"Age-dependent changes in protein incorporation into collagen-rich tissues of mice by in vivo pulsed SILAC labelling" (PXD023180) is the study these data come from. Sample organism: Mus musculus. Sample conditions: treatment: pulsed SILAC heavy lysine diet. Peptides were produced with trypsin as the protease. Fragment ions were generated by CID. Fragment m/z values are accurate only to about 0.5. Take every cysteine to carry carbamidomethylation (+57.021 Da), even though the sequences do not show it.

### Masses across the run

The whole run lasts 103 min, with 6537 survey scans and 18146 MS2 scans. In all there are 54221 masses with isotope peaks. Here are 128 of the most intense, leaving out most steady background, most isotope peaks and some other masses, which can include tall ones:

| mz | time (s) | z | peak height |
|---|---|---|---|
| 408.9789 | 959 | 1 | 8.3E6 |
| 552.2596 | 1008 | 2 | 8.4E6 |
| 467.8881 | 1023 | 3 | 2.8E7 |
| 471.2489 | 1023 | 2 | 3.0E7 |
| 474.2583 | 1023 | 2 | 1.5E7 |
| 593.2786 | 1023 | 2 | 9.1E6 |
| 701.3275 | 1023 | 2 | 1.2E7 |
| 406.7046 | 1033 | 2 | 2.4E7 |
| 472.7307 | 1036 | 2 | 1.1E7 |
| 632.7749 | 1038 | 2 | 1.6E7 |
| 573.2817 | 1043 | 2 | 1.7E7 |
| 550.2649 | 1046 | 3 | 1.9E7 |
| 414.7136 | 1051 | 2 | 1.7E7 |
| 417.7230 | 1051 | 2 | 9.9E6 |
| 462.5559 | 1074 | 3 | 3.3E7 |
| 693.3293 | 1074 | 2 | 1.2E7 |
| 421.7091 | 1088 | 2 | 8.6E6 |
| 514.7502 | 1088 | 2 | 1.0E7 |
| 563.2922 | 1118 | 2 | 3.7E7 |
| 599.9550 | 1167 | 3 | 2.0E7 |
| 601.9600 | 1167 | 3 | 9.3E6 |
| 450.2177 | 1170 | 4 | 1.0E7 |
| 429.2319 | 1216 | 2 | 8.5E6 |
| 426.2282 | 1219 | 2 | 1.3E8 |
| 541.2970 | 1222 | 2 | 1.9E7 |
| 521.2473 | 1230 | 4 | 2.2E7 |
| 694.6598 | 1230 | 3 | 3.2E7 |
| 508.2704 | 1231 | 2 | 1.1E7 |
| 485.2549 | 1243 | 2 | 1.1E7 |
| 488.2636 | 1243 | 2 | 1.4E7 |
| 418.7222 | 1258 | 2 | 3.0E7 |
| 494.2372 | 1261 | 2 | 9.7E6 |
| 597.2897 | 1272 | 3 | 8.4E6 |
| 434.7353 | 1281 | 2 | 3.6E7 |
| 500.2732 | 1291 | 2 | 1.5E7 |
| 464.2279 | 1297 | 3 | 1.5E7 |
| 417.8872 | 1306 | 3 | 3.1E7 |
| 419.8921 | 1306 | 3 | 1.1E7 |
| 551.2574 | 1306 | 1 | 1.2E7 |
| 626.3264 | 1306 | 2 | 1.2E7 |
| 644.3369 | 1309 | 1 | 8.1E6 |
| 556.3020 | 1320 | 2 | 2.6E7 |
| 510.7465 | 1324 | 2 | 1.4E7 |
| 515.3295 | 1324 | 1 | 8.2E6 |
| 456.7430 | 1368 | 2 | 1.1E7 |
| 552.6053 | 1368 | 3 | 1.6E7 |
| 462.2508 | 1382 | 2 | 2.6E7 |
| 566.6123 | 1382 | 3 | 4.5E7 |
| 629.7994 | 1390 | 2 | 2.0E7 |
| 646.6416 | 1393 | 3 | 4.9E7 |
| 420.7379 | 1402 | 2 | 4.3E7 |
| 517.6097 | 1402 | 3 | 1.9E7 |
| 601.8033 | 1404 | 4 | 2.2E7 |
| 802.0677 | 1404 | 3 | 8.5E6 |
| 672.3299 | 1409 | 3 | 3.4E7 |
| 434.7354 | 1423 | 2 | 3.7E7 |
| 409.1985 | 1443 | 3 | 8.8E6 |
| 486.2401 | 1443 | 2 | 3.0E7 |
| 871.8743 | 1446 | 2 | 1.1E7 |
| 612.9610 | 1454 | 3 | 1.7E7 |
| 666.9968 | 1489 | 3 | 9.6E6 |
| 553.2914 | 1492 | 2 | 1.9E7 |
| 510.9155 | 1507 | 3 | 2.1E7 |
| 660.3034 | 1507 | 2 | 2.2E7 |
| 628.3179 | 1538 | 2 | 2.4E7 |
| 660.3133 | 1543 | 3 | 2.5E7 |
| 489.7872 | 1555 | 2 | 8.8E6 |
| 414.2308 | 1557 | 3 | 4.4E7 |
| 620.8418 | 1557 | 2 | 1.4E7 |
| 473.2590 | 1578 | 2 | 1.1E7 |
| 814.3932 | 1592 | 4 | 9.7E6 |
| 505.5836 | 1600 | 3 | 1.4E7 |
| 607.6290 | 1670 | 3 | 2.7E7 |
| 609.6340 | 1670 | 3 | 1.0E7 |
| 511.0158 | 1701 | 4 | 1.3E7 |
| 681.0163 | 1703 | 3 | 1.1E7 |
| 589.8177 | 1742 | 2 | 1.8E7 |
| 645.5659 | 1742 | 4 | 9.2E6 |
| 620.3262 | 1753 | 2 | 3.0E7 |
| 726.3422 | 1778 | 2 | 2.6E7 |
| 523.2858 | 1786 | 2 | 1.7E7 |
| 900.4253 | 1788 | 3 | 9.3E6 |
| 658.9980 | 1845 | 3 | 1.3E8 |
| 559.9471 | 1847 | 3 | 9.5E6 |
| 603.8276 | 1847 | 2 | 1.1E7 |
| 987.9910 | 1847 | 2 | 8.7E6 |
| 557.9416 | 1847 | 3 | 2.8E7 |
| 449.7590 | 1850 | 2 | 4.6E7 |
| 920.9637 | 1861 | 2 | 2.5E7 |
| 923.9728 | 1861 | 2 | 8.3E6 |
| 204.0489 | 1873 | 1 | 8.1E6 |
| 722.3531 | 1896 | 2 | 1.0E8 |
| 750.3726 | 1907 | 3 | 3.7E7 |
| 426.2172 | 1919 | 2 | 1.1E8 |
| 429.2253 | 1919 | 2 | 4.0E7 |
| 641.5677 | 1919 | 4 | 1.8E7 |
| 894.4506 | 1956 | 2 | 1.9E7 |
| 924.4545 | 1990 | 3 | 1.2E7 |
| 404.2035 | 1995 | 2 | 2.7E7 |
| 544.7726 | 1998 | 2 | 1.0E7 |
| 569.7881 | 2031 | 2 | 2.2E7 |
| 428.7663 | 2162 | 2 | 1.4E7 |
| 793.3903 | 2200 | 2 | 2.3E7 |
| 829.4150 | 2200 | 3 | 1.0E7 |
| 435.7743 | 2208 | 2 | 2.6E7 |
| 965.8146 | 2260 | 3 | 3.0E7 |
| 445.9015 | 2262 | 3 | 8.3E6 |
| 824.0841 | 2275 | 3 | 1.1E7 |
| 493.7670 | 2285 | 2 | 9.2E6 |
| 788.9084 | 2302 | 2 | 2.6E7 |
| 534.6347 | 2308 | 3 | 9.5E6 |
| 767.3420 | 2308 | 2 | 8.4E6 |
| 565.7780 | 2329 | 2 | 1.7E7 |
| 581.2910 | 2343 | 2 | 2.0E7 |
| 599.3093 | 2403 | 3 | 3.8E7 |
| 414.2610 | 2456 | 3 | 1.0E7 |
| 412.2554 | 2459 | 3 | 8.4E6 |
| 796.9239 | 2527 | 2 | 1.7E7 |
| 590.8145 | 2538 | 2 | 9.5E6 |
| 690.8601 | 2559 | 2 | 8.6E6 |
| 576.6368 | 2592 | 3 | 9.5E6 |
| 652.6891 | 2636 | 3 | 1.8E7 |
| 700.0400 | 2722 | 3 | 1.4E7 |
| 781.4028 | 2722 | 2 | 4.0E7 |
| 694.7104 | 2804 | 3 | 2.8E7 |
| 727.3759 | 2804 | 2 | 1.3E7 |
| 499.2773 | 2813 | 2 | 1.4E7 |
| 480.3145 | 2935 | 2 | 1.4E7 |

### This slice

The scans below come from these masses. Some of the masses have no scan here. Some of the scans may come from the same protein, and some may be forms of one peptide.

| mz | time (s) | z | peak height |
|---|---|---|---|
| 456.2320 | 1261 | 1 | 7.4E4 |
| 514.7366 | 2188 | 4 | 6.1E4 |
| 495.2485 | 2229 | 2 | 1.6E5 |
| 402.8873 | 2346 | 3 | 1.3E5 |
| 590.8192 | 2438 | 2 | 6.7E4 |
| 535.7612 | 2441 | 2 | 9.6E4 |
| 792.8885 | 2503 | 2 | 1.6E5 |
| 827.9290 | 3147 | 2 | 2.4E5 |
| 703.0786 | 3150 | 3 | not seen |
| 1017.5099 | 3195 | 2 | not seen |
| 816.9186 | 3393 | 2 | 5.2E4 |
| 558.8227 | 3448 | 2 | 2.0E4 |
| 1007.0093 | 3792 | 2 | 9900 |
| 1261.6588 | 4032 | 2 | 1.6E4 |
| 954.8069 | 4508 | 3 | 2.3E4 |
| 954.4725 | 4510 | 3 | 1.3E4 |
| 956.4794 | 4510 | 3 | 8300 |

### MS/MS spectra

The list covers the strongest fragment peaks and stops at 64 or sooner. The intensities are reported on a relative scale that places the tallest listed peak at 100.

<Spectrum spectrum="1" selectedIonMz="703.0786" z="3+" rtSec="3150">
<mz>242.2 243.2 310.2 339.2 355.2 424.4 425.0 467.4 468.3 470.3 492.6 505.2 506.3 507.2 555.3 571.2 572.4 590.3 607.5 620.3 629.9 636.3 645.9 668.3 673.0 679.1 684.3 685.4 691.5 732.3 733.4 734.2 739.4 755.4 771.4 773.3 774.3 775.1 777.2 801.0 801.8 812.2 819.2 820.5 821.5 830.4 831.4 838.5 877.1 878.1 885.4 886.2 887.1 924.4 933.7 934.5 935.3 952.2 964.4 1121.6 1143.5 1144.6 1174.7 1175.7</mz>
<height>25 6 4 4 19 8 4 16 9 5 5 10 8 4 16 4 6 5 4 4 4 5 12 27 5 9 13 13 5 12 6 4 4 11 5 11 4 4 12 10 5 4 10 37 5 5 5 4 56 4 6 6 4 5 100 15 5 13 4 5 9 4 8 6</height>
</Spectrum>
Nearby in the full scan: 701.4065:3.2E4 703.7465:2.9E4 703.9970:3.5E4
Marked peaks: y8++ = 467.4; y10 +PL = 1143.5; y10++ = 572.4; y12++ +GK(+6) = 668.3; y14++ +FA = 777.2; y15++ +S = 820.5; y16++ +L = 877.1; y17++ +I = 933.7; b2 +IQ = 242.2; b3 +I = 355.2; b5 +LS = 555.3; b7 +FA = 773.3; b8 +G = 830.4; b9 +K(+6) = 964.4; b11 +PL = 1174.7; b12++ +P = 636.3; y7-NH3 = 819.2; b6-H2O = 684.3; b6-NH3 = 685.4; b7-H2O = 755.4; b7 13C = 774.3; y10 13C = 1144.6; b11 13C = 1175.7
Suggested sequence: IQILSFAGK(+6)PLPQESPIEK(+6)
Assignment confidence: 0.99
Could also be: none found

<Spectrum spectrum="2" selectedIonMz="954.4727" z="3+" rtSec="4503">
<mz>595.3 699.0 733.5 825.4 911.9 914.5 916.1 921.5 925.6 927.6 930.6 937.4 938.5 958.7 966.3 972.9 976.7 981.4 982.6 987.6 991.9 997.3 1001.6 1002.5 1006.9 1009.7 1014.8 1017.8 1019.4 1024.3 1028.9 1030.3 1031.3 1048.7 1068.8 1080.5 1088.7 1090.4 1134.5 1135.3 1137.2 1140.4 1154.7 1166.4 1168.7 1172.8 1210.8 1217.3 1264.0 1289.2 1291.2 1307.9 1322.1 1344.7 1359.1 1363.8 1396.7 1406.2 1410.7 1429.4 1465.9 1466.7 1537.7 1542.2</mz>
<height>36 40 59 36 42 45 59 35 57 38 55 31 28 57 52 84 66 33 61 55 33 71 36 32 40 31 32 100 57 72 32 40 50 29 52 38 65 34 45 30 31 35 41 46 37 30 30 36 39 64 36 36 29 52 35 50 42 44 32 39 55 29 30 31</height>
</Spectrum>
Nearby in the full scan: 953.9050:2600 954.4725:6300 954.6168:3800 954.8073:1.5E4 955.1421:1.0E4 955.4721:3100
Marked peaks: y5 = 595.3; y7 +VM = 825.4; y9 +TA = 997.3; y13 = 1465.9; y13++ = 733.5; y19++ = 1048.7; y23++ = 1264.0; b13 = 1396.7; b13++ = 699.0; b19++ = 1019.4; b20++ +V = 1068.8; b21++ +M = 1134.5; b24++ +SFL = 1307.9; y13 13C = 1466.7
Suggested sequence: THPSQSQPFADLSPEELTAVMSFLTK
Assignment confidence: 0.90
Could also be: none found

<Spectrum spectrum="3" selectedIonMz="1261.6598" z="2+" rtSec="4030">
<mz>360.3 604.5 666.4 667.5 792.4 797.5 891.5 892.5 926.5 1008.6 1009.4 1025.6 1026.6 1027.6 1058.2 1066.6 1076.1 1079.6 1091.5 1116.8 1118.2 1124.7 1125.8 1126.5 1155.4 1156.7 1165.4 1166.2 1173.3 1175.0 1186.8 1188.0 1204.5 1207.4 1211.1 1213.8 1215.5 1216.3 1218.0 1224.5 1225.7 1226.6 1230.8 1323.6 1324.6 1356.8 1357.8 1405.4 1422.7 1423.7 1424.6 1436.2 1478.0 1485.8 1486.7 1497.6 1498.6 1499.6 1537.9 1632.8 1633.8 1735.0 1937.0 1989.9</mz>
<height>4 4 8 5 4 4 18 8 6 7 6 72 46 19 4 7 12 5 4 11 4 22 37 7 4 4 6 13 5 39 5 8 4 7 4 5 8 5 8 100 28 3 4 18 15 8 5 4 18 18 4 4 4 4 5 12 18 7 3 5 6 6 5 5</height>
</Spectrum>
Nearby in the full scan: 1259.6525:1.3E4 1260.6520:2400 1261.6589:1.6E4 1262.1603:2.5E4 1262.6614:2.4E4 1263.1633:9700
Marked peaks: y14 = 1497.6; b4 = 360.3; b8 = 797.5; b9 +E = 926.5; b10 +V = 1025.6; b13 +PAY = 1356.8; b14 +E = 1485.8; b15 +F = 1632.8; b22++ = 1175.0; b23++ +V = 1224.5; b7-H2O = 666.4; b10-NH3 = 1008.6; b10-NH3 13C = 1009.4; b10 13C = 1026.6; b13 13C = 1357.8; b15 13C = 1633.8
Suggested sequence: K(+6)GPAPLNLEVPAYEFTSDDVVVVG
Assignment confidence: 0.90
Could also be: none found

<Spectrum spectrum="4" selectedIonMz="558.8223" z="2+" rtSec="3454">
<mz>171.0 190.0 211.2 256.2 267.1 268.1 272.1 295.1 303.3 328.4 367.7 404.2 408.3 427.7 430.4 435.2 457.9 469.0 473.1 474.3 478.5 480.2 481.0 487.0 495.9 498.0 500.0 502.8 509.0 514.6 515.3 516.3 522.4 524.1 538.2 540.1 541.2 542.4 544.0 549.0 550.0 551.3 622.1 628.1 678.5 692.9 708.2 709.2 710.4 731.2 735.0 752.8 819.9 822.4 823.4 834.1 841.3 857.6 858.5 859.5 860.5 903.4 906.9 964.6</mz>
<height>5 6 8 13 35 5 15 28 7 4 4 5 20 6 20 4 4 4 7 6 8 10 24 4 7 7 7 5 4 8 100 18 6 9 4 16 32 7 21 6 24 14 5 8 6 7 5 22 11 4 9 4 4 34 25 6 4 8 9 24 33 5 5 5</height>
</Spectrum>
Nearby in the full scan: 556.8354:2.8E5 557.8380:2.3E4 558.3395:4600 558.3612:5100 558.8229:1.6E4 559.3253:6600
Marked peaks: y5 = 551.3; y7 +SA = 709.2; y8 +L = 822.4; b2 +FF = 295.1; b3 +L = 408.3; b9 = 964.6; a2 = 267.1; precursor-H2O++ = 550.0
Suggested sequence: FFLSAGLIDK(+6)
Assignment confidence: 0.99
Could also be: none found

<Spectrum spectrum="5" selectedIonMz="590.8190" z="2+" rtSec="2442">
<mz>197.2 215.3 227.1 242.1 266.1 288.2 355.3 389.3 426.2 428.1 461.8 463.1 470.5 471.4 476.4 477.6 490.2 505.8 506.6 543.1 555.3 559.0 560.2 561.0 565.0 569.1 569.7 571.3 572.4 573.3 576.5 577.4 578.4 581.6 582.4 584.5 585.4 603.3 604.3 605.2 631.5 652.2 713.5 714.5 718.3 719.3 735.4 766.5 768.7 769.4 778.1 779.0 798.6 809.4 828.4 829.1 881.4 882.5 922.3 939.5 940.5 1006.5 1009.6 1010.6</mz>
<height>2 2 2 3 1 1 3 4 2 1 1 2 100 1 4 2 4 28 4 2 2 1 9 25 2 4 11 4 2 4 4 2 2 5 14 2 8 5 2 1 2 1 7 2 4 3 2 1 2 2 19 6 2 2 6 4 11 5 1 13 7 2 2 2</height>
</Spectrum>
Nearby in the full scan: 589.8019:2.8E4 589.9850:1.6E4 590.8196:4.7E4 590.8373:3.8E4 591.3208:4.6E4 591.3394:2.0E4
Marked peaks: y3 +TLR = 389.3; y4 +T = 490.2; y5 +I = 603.3; y6 +D = 718.3; y7 +Y = 881.4; y8 +K = 1009.6; b3 +(carb)-QKY = 463.1; b4 +D = 578.4; y5-H2O = 585.4; b4-H2O = 560.2; y5 13C = 604.3; y7 13C = 882.5
Suggested sequence: (carb)-QKYDITTLR
Assignment confidence: 0.90
Could also be: none found

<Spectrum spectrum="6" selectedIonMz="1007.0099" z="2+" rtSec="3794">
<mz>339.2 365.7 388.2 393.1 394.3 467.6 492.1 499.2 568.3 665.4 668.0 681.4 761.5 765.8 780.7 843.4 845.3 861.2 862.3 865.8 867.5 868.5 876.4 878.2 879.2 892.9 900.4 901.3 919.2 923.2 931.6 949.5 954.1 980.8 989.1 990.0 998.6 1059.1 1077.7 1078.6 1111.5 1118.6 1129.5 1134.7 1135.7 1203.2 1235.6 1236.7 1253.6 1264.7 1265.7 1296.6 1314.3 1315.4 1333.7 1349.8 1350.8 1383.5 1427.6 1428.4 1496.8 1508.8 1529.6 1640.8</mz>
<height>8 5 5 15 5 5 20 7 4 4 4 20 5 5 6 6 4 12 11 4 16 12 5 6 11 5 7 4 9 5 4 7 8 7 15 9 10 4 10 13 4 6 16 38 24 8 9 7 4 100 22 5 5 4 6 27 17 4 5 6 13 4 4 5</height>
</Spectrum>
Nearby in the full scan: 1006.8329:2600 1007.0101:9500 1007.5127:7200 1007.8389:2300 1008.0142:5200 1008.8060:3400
Marked peaks: y3 +SVK(+6) = 339.2; y5 +TQ = 568.3; y6 +L = 681.4; y8 +SV = 867.5; y10 +PL = 1077.7; y11 +G = 1134.7; y12 +T = 1235.6; y13 +N = 1349.8; y14 +F = 1496.8; y16++ +EE = 878.2; b3 +EEE = 388.2; b7 = 879.2; b4-H2O = 499.2; b7-H2O = 861.2; b8-NH3 = 919.2; b10-NH3 = 1129.5; b13-H2O = 1427.6; b14-NH3 = 1529.6; y11 13C = 1135.7; y12 13C = 1236.7; y13 13C = 1350.8
Suggested sequence: EEEEFNTGPLSVLTQSVK(+6)
Assignment confidence: 0.99
Could also be: none found

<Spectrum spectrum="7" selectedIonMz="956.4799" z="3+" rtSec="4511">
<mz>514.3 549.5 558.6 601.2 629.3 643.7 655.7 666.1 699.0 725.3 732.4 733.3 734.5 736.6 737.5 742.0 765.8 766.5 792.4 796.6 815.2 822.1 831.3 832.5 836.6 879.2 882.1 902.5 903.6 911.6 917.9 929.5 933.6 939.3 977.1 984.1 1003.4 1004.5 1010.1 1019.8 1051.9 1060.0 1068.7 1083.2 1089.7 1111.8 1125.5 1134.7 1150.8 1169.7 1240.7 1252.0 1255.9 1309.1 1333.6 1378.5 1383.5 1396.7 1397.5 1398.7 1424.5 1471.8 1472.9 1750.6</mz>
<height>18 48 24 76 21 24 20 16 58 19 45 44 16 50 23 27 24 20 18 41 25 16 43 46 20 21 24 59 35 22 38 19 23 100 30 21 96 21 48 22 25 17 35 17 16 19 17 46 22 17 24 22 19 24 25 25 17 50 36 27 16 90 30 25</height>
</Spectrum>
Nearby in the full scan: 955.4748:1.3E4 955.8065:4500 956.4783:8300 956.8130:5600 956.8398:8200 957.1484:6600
Relative to scan 2, this peptide measures about 6.02 Da heavier. Recurring here: that scan's b13, b13++ and b20++. Moved by the same mass, divided by the ion's charge: that scan's y5 to 601.2, y7 to 831.3, y9 to 1003.4, y13 to 1471.8, y13++ to 736.6.
Marked peaks: y4 = 514.3; y5 +S = 601.2; y6 +M = 732.4; y7 +V = 831.3; y8 +A = 902.5; y9 +T = 1003.4; y13 = 1471.8; y13++ = 736.6; y15++ +LS = 836.6; y17++ +AD = 929.5; y19++ +PF = 1051.9; y25++ = 1383.5; b7 = 766.5; b13 = 1396.7; b13++ = 699.0; b20++ = 1068.7; b13-H2O = 1378.5; b19-H2O++ or b9 = 1010.1; y8 13C = 903.6; y9 13C = 1004.5; b13 13C = 1397.5; y13 13C = 1472.9
Suggested sequence: THPSQSQPFADLSPEELTAVMSFLTK(+6)
Assignment confidence: 0.99
Could also be: none found

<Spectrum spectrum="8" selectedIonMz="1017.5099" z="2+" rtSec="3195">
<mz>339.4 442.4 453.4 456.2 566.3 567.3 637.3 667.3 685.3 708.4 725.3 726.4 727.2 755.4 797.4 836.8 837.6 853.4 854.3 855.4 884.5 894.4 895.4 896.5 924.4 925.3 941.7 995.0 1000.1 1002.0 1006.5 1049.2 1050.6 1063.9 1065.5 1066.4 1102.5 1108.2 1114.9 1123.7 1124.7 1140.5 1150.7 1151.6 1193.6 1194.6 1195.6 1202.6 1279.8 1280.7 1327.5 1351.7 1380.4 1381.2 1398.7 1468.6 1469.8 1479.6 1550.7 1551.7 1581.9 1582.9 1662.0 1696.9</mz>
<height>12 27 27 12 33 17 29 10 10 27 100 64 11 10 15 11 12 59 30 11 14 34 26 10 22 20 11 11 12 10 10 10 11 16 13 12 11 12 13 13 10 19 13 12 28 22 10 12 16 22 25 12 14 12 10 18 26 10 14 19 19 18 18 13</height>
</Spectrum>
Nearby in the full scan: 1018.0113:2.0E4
Marked peaks: y3 +DAK(+6) = 339.4; y4 +N = 453.4; y5 +L = 566.3; y6 +A = 637.3; y7 +A = 708.4; y8 +E = 837.6; y9 +G = 894.4; y11 +QQ = 1150.7; y12 +E = 1279.8; y14 +EA = 1479.6; y15 +A = 1550.7; b8 = 755.4; b9 +E = 884.5; b11 +QQ = 1140.5; b15 = 1468.6; b16 +L = 1581.9; a5 = 456.2; y11 13C = 1151.6; b16 13C = 1582.9
Suggested sequence: LEAAVAEAEQQGEAALNDAK(+6)
Assignment confidence: 0.99
Could also be: none found

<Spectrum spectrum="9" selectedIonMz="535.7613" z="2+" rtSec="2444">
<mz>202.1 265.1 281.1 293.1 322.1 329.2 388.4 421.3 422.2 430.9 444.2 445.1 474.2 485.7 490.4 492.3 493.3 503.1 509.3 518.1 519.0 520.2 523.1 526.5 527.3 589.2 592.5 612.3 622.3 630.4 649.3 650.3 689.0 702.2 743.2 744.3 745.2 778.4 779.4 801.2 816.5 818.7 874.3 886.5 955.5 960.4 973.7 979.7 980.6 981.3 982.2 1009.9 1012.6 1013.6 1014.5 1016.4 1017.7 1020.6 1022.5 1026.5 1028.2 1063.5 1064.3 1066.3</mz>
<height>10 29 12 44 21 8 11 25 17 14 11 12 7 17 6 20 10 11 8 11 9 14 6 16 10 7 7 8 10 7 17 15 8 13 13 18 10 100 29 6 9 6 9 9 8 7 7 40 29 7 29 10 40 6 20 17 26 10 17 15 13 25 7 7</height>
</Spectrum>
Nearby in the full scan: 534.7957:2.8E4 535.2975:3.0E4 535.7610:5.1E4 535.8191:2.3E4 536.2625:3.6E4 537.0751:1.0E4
Marked peaks: y2 +FR = 322.1; y3 +V = 421.3; y4 +V = 520.2; y5 +E = 649.3; y6 +E = 778.4; b2 +YE = 293.1; a2 = 265.1; a4 = 523.1; y6 13C = 779.4
Suggested sequence: YEEEVVFR
Assignment confidence: 0.99
Could also be: none found

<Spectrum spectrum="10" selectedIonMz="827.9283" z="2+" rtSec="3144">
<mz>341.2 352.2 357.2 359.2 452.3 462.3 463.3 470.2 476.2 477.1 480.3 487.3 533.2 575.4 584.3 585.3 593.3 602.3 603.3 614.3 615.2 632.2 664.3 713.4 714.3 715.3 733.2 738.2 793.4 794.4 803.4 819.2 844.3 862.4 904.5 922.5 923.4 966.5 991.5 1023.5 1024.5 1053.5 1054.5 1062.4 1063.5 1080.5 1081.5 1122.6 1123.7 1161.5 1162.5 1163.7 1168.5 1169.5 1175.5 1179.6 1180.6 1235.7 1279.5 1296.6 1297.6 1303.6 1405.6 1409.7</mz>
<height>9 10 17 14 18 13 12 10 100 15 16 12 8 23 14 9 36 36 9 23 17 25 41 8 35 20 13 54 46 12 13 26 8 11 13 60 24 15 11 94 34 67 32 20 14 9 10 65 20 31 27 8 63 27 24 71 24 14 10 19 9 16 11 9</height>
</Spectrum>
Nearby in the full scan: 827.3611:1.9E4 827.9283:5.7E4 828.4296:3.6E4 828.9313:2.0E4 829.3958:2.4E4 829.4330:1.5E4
Marked peaks: y4 = 476.2; y5 +V = 575.4; y7 +DL = 803.4; y8 +Y = 966.5; y9 +G = 1023.5; y10 +V = 1122.6; y11 +L = 1235.7; b5 = 533.2; b6 +V = 632.2; b10 = 1080.5; b11 +V = 1179.6; b13 +PE = 1405.6; b6-H2O = 614.3; b10-H2O = 1062.4; b11-H2O = 1161.5; y4 13C = 477.1; y9 13C = 1024.5; y10 13C = 1123.7; b11 13C = 1180.6
Suggested sequence: GM(ox)NTLVGYDLVPEPK(+6)
Assignment confidence: 0.99
Could also be: none found

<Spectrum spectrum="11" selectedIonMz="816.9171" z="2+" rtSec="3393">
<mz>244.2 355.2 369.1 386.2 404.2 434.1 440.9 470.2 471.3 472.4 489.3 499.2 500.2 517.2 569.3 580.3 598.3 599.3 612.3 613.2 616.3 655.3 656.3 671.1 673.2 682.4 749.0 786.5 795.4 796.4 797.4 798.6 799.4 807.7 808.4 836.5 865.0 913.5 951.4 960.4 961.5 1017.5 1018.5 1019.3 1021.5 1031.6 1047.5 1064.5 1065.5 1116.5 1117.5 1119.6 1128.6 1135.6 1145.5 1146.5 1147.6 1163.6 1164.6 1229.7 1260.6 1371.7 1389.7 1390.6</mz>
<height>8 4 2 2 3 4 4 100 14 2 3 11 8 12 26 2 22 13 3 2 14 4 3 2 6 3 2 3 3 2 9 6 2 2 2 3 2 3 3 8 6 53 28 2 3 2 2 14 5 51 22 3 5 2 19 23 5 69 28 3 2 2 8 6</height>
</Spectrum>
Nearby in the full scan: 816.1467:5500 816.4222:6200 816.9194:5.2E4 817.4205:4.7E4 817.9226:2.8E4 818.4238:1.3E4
Marked peaks: y2 +PK = 244.2; y4 +PE = 470.2; y5 +V = 569.3; y6 +L = 682.4; y7 +D = 797.4; y8 +Y = 960.4; y9 +G = 1017.5; y10 +V = 1116.5; y11 +L = 1229.7; b4 = 404.2; b5 +L = 517.2; b6 +V = 616.3; b7 +G = 673.2; b8 +Y = 836.5; b9 +D = 951.4; b10 +L = 1064.5; b11 +V = 1163.6; b12 +P = 1260.6; b13 +E = 1389.7; y3-H2O = 355.2; b4-H2O = 386.2; b5-H2O = 499.2; b6-H2O = 598.3; b7-H2O = 655.3; b10-NH3 = 1047.5; b11-H2O = 1145.5; b11-NH3 = 1146.5; b13-H2O = 1371.7; a5 = 489.3; a11 = 1135.6; y4 13C = 471.3; y8 13C = 961.5; y9 13C = 1018.5; b10 13C = 1065.5; y10 13C = 1117.5; b11-NH3 13C = 1147.6; b11 13C = 1164.6; b13 13C = 1390.6
Suggested sequence: GMNTLVGYDLVPEPK
Assignment confidence: 0.99
Could also be: none found

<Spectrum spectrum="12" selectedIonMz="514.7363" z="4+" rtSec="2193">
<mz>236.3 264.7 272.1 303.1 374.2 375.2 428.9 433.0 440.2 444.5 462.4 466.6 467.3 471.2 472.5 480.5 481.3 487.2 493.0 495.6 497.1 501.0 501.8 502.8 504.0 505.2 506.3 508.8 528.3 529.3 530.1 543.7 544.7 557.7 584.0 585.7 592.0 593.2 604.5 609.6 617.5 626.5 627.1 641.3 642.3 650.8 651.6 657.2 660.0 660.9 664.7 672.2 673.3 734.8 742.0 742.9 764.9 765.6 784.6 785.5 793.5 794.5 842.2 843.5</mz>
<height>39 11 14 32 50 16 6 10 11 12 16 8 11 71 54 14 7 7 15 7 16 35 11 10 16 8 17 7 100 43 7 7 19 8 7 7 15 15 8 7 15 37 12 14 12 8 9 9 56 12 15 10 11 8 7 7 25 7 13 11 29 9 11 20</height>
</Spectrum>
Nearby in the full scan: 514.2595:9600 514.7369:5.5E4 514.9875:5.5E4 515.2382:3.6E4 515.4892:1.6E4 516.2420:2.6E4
Marked peaks: y3 +GAR = 303.1; y4 +A = 374.2; y5 +P = 471.2; y5++ = 236.3; y6 +G = 528.3; y10++ = 466.6; y12++ +GP = 543.7; y15++ +GAQ = 672.2; b14++ = 664.7; b16++ +P(ox)S = 764.9; b17++ +G = 793.5; b4-NH3 = 440.2; b9 or b18++ = 842.2; y4 13C = 375.2; y6 13C = 529.3
Suggested sequence: QGDRGEAGAQGPM(ox)GP(ox)SGPAGAR
Assignment confidence: 0.25
Could also be: QGDRGEAGAQGP(ox)MGP(ox)SGPAGAR [0.05]; anything else [0.70]

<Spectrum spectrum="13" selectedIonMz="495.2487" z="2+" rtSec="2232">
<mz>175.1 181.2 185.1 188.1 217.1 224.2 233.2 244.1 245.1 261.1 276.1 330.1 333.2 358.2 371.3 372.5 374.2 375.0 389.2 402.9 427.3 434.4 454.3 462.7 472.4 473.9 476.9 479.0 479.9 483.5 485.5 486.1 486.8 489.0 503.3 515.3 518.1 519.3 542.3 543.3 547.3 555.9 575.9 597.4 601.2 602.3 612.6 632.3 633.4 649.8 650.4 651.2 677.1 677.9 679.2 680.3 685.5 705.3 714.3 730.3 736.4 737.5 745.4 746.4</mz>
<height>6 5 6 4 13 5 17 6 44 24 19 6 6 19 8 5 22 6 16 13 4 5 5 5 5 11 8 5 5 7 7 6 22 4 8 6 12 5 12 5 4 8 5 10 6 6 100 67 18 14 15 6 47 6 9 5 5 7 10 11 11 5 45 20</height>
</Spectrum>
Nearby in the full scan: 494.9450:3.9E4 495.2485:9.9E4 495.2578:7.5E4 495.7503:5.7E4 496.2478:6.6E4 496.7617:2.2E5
Marked peaks: y1 +R = 175.1; y2 +T = 276.1; y3 +L = 389.2; y4 +E = 518.1; y5 +N = 632.3; y6 +I = 745.4; b2 +DE = 245.1; b3 +I = 358.2; b5 +NE = 601.2; b6 +L = 714.3; y3-H2O = 371.3; b4-H2O = 454.3; a2 = 217.1; a3 = 330.1; y4 13C = 519.3; y5 13C = 633.4; y6 13C = 746.4
Suggested sequence: DEINELTR
Assignment confidence: 0.99
Could also be: none found

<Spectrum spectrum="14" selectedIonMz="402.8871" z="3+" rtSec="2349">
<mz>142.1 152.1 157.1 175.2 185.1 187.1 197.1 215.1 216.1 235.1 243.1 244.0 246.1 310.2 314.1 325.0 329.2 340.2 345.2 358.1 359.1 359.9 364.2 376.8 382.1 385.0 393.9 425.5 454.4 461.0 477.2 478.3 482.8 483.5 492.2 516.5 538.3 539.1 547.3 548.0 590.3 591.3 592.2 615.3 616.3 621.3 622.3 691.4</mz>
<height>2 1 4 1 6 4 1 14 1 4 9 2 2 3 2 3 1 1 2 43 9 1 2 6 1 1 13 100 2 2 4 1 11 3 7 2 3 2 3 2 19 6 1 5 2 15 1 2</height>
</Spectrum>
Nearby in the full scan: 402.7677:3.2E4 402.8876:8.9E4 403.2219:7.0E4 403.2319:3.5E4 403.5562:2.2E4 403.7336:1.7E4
Marked peaks: y4 = 516.5; y5 +V = 615.3; y6++ +H = 376.8; y7++ +P = 425.5; y8++ +D = 482.8; y9++ +E = 547.3; b2 +LE = 243.1; b3 +D = 358.1; y1-H2O = 157.1; a2 = 215.1; b3 13C = 359.1; y5 13C = 616.3
Suggested sequence: LEDPHVDIIR
Assignment confidence: 0.99
Could also be: none found

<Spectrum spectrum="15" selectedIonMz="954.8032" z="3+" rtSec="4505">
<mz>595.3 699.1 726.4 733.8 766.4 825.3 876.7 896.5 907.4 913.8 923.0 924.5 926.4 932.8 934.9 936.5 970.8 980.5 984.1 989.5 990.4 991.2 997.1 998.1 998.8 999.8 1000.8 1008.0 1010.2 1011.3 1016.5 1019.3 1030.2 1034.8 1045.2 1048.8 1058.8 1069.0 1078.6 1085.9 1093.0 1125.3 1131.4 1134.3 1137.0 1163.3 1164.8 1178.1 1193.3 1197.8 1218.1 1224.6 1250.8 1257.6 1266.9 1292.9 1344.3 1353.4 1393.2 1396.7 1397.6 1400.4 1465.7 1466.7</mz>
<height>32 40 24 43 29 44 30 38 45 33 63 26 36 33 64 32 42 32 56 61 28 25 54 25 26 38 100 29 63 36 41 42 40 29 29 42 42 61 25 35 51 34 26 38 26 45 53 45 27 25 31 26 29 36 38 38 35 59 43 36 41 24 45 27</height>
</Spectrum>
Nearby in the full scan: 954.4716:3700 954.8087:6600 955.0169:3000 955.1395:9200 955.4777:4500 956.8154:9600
Marked peaks: y5 = 595.3; y6 +M = 726.4; y7 +V = 825.3; y8 +A = 896.5; y13 = 1465.7; y13++ = 733.8; y17++ = 926.4; y18++ +F = 999.8; y19++ +P = 1048.8; b13 = 1397.6; b13++ = 699.1; b16++ +PEE = 876.7; b18++ +LT = 984.1; b19++ +A = 1019.3; b20++ +V = 1069.0; b22++ +MS = 1178.1; b17-H2O++ = 924.5; y13 13C = 1466.7
Suggested sequence: THPSQ(deam)SQPFADLSPEELTAVMSFLTK
Assignment confidence: 0.30
Could also be: THPSQSQ(deam)PFADLSPEELTAVMSFLTK [0.30]; THPSQSQPFADLSPEELTAVMSFLTK via the M+1 peak [0.10]; anything else [0.30]

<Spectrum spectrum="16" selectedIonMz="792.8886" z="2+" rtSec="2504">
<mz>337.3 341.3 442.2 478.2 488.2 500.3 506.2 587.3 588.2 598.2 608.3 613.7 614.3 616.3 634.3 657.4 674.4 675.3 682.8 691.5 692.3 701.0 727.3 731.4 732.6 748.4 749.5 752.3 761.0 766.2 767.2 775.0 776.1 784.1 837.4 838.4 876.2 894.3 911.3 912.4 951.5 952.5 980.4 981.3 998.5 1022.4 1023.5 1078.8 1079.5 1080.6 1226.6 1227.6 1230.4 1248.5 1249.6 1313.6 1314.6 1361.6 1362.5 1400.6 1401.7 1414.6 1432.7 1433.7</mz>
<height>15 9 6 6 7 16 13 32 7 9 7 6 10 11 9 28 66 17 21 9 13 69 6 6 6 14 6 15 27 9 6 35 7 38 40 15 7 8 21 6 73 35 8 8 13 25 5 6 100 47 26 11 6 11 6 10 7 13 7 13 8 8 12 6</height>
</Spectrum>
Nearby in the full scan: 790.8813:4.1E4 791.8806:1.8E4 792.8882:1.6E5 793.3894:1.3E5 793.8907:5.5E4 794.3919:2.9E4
Marked peaks: y3 +LAK(+6) = 337.3; y4 +Y = 500.3; y5 +S = 587.3; y6 +S = 674.4; y7 +Y = 837.4; y8 +N = 951.5; y9 +A = 1022.4; y10 +G = 1079.5; y11 +M(ox) = 1226.6; y12 +S = 1313.6; y13 +S = 1400.6; y13++ = 701.0; b5 = 506.2; b7 +GA = 634.3; b8 +N = 748.4; b9 +Y = 911.3; b10 +S = 998.5; b12 +SY = 1248.5; b13 +L = 1361.6; b14 +A = 1432.7; b4-H2O = 341.3; b5-H2O = 488.2; b7-H2O = 616.3; b8-NH3 = 731.4; b9-NH3 = 894.3; b10-H2O = 980.4; b12-H2O = 1230.4; b14-H2O = 1414.6; a5 = 478.2; y6-NH3 or y12++ = 657.4; precursor-H2O++ = 784.1; y5 13C = 588.2; y6 13C = 675.3; b8 13C = 749.5; y7 13C = 838.4; b9 13C = 912.4; y8 13C = 952.5; y9 13C = 1023.5; y10 13C = 1080.6; y11 13C = 1227.6; b12 13C = 1249.6; y12 13C = 1314.6; b13 13C = 1362.5; y13 13C = 1401.7; b14 13C = 1433.7
Suggested sequence: ALSSM(ox)GANYSSYLAK(+6)
Assignment confidence: 0.99
Could also be: none found

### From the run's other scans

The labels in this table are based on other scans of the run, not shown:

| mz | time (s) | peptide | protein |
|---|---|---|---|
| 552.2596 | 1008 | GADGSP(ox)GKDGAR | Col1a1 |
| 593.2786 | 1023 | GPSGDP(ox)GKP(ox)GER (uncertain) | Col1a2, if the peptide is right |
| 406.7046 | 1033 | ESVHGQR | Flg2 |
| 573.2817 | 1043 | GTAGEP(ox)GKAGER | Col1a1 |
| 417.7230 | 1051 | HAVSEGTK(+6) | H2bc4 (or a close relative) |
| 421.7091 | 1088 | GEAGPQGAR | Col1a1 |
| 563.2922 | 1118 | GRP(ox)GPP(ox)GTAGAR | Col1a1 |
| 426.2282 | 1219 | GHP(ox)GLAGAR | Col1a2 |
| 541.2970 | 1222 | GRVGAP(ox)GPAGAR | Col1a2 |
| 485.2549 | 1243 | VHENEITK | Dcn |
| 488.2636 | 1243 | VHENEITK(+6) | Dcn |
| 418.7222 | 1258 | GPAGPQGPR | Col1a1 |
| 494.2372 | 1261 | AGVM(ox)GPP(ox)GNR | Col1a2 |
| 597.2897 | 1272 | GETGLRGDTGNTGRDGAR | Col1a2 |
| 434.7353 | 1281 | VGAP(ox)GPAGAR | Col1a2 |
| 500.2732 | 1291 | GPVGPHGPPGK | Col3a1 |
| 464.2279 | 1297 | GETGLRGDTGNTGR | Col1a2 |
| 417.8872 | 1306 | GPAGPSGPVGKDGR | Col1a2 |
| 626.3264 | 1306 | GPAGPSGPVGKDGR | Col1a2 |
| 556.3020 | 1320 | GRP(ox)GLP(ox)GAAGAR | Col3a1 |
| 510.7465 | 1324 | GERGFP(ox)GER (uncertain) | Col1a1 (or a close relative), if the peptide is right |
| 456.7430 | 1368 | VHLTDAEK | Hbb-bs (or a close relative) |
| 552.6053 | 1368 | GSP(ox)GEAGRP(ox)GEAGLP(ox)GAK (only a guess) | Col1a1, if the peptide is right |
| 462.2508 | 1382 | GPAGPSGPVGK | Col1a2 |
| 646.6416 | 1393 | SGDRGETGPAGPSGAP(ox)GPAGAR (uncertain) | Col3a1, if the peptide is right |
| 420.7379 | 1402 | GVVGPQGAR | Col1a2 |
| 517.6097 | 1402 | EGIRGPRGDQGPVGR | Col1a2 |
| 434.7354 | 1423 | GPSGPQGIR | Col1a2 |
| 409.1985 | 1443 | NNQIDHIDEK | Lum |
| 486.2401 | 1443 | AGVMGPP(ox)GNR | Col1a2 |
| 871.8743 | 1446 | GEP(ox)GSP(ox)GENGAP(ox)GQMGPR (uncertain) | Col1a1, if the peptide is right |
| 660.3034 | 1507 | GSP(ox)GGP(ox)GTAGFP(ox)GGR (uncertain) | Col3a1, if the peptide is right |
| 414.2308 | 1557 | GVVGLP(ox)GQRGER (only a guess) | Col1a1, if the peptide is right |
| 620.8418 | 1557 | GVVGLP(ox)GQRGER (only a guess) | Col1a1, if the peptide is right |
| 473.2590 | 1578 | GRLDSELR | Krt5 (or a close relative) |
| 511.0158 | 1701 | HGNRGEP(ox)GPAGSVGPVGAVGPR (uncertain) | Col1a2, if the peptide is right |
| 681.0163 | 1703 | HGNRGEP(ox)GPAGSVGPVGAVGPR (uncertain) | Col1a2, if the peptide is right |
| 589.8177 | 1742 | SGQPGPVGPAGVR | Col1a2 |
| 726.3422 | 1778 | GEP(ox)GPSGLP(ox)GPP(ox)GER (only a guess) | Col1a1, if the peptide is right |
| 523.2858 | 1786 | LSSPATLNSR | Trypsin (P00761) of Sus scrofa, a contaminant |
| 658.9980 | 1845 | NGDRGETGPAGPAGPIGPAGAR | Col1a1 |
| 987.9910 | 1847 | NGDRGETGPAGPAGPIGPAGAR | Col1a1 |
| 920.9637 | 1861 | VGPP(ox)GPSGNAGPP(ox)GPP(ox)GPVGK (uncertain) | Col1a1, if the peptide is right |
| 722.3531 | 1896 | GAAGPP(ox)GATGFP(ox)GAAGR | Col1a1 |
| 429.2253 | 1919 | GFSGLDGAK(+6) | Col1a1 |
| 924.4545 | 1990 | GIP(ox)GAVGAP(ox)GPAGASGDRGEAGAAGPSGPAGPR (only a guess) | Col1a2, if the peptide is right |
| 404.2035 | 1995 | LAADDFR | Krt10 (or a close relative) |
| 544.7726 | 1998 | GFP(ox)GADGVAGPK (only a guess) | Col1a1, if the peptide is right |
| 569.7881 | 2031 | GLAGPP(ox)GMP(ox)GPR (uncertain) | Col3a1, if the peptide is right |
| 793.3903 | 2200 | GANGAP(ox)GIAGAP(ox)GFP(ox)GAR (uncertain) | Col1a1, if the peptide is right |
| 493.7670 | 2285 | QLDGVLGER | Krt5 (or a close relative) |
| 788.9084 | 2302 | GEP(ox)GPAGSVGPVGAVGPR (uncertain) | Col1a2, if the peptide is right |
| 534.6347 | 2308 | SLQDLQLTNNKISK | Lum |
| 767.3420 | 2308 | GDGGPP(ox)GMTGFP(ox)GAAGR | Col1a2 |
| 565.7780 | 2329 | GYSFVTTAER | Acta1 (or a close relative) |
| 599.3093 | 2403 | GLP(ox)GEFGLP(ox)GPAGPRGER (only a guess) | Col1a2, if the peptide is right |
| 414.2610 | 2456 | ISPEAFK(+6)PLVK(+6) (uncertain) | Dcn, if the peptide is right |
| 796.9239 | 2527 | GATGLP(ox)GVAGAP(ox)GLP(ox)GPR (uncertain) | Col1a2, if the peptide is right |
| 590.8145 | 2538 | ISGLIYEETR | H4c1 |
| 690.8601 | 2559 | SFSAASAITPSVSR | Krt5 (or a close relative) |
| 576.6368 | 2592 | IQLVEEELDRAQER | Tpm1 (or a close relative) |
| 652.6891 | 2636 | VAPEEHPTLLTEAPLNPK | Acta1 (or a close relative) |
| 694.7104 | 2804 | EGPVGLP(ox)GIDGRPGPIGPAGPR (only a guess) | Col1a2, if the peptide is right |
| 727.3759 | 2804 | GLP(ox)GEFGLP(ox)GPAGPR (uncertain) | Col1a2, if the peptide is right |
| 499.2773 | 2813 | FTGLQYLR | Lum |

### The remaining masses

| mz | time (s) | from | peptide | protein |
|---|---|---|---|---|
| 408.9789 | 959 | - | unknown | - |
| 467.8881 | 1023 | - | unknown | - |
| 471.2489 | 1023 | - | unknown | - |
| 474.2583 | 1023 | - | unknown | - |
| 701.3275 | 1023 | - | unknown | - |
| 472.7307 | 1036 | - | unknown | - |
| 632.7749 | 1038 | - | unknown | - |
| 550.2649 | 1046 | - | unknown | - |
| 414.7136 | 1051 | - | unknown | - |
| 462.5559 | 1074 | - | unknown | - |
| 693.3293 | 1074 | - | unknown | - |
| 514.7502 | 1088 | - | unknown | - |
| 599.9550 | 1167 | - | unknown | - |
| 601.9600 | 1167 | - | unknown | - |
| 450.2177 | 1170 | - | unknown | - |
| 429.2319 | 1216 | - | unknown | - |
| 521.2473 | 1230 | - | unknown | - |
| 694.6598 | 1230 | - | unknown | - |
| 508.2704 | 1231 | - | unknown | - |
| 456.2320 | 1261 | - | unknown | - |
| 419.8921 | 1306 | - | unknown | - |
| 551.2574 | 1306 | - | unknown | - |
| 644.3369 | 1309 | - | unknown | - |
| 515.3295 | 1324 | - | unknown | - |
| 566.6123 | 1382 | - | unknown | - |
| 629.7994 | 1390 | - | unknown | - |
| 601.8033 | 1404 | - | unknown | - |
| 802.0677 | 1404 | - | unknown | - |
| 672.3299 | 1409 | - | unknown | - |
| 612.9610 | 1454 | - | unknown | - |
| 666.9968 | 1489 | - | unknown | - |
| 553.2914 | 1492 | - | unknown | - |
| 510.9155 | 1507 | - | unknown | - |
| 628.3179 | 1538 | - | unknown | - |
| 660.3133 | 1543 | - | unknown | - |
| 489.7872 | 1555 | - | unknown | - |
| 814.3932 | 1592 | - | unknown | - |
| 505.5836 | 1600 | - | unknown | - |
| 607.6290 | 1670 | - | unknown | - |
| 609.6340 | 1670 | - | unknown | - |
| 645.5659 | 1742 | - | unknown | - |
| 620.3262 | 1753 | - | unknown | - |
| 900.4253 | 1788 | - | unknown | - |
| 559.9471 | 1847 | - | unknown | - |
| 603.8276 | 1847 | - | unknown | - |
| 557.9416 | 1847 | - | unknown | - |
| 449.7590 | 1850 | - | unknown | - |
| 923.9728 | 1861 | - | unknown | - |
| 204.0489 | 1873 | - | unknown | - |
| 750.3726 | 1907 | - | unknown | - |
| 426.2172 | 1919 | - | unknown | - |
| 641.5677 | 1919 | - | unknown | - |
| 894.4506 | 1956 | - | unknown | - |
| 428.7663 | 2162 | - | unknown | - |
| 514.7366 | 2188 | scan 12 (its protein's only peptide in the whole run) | QGDRGEAGAQGPM(ox)GP(ox)SGPAGAR (only a guess) | Col2a1, if the peptide is right (rests on one peptide) |
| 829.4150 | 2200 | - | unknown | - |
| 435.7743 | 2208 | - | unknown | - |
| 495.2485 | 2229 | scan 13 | DEINELTR | Krt84 (or a close relative) |
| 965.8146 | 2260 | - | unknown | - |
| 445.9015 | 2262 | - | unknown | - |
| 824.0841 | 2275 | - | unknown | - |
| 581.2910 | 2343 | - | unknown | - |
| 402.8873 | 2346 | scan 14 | LEDPHVDIIR | Tmem43 |
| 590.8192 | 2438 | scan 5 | (carb)-QKYDITTLR | Tnnt3 |
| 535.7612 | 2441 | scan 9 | YEEEVVFR | Krt84 (or a close relative) |
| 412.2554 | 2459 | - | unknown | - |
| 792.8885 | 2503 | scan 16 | ALSSM(ox)GANYSSYLAK(+6) | Tnnt3 |
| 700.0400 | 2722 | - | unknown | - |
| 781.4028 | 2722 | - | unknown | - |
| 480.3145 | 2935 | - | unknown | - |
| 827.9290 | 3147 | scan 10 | GM(ox)NTLVGYDLVPEPK(+6) | Cox5a |
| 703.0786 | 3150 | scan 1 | IQILSFAGK(+6)PLPQESPIEK(+6) | Aoc3 |
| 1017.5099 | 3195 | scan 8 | LEAAVAEAEQQGEAALNDAK(+6) | Krt84 (or a close relative) |
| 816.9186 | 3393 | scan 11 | GMNTLVGYDLVPEPK | Cox5a |
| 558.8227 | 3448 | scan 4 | FFLSAGLIDK(+6) | Tmem43 |
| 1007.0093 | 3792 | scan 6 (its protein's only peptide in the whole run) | EEEEFNTGPLSVLTQSVK(+6) | Snrpd2 (rests on one peptide) |
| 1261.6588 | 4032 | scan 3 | K(+6)GPAPLNLEVPAYEFTSDDVVVVG | Uqcrfs1 |
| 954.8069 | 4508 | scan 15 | THPSQ(deam)SQPFADLSPEELTAVMSFLTK (only a guess) | Aoc3, if the peptide is right |
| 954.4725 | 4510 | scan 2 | THPSQSQPFADLSPEELTAVMSFLTK | Aoc3 |
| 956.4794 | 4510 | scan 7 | THPSQSQPFADLSPEELTAVMSFLTK(+6) | Aoc3 |

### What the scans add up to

- Scans 1, 2 and 7: 2 peptides of Amine oxidase [copper-containing] 3 (Aoc3, O70423). These scans cover residues 52-77 and 605-623 of its 765 residues. Scan 15 may belong here too.
- Scans 4 and 14: 2 peptides of Transmembrane protein 43 (Tmem43, Q9DBS1). These scans cover residues 190-199 and 211-220 of its 400 residues.
- Scans 5 and 16: 2 peptides of Troponin T, fast skeletal muscle (Tnnt3, Q9QZ47). These scans cover residues 160-174 and 238-246 of its 272 residues.
- Scans 8, 9 and 13: 3 peptides of Keratin, type II cuticular Hb4 (Krt84, Q99M73). These scans cover residues 261-268, 387-394 and 413-432 of its 603 residues.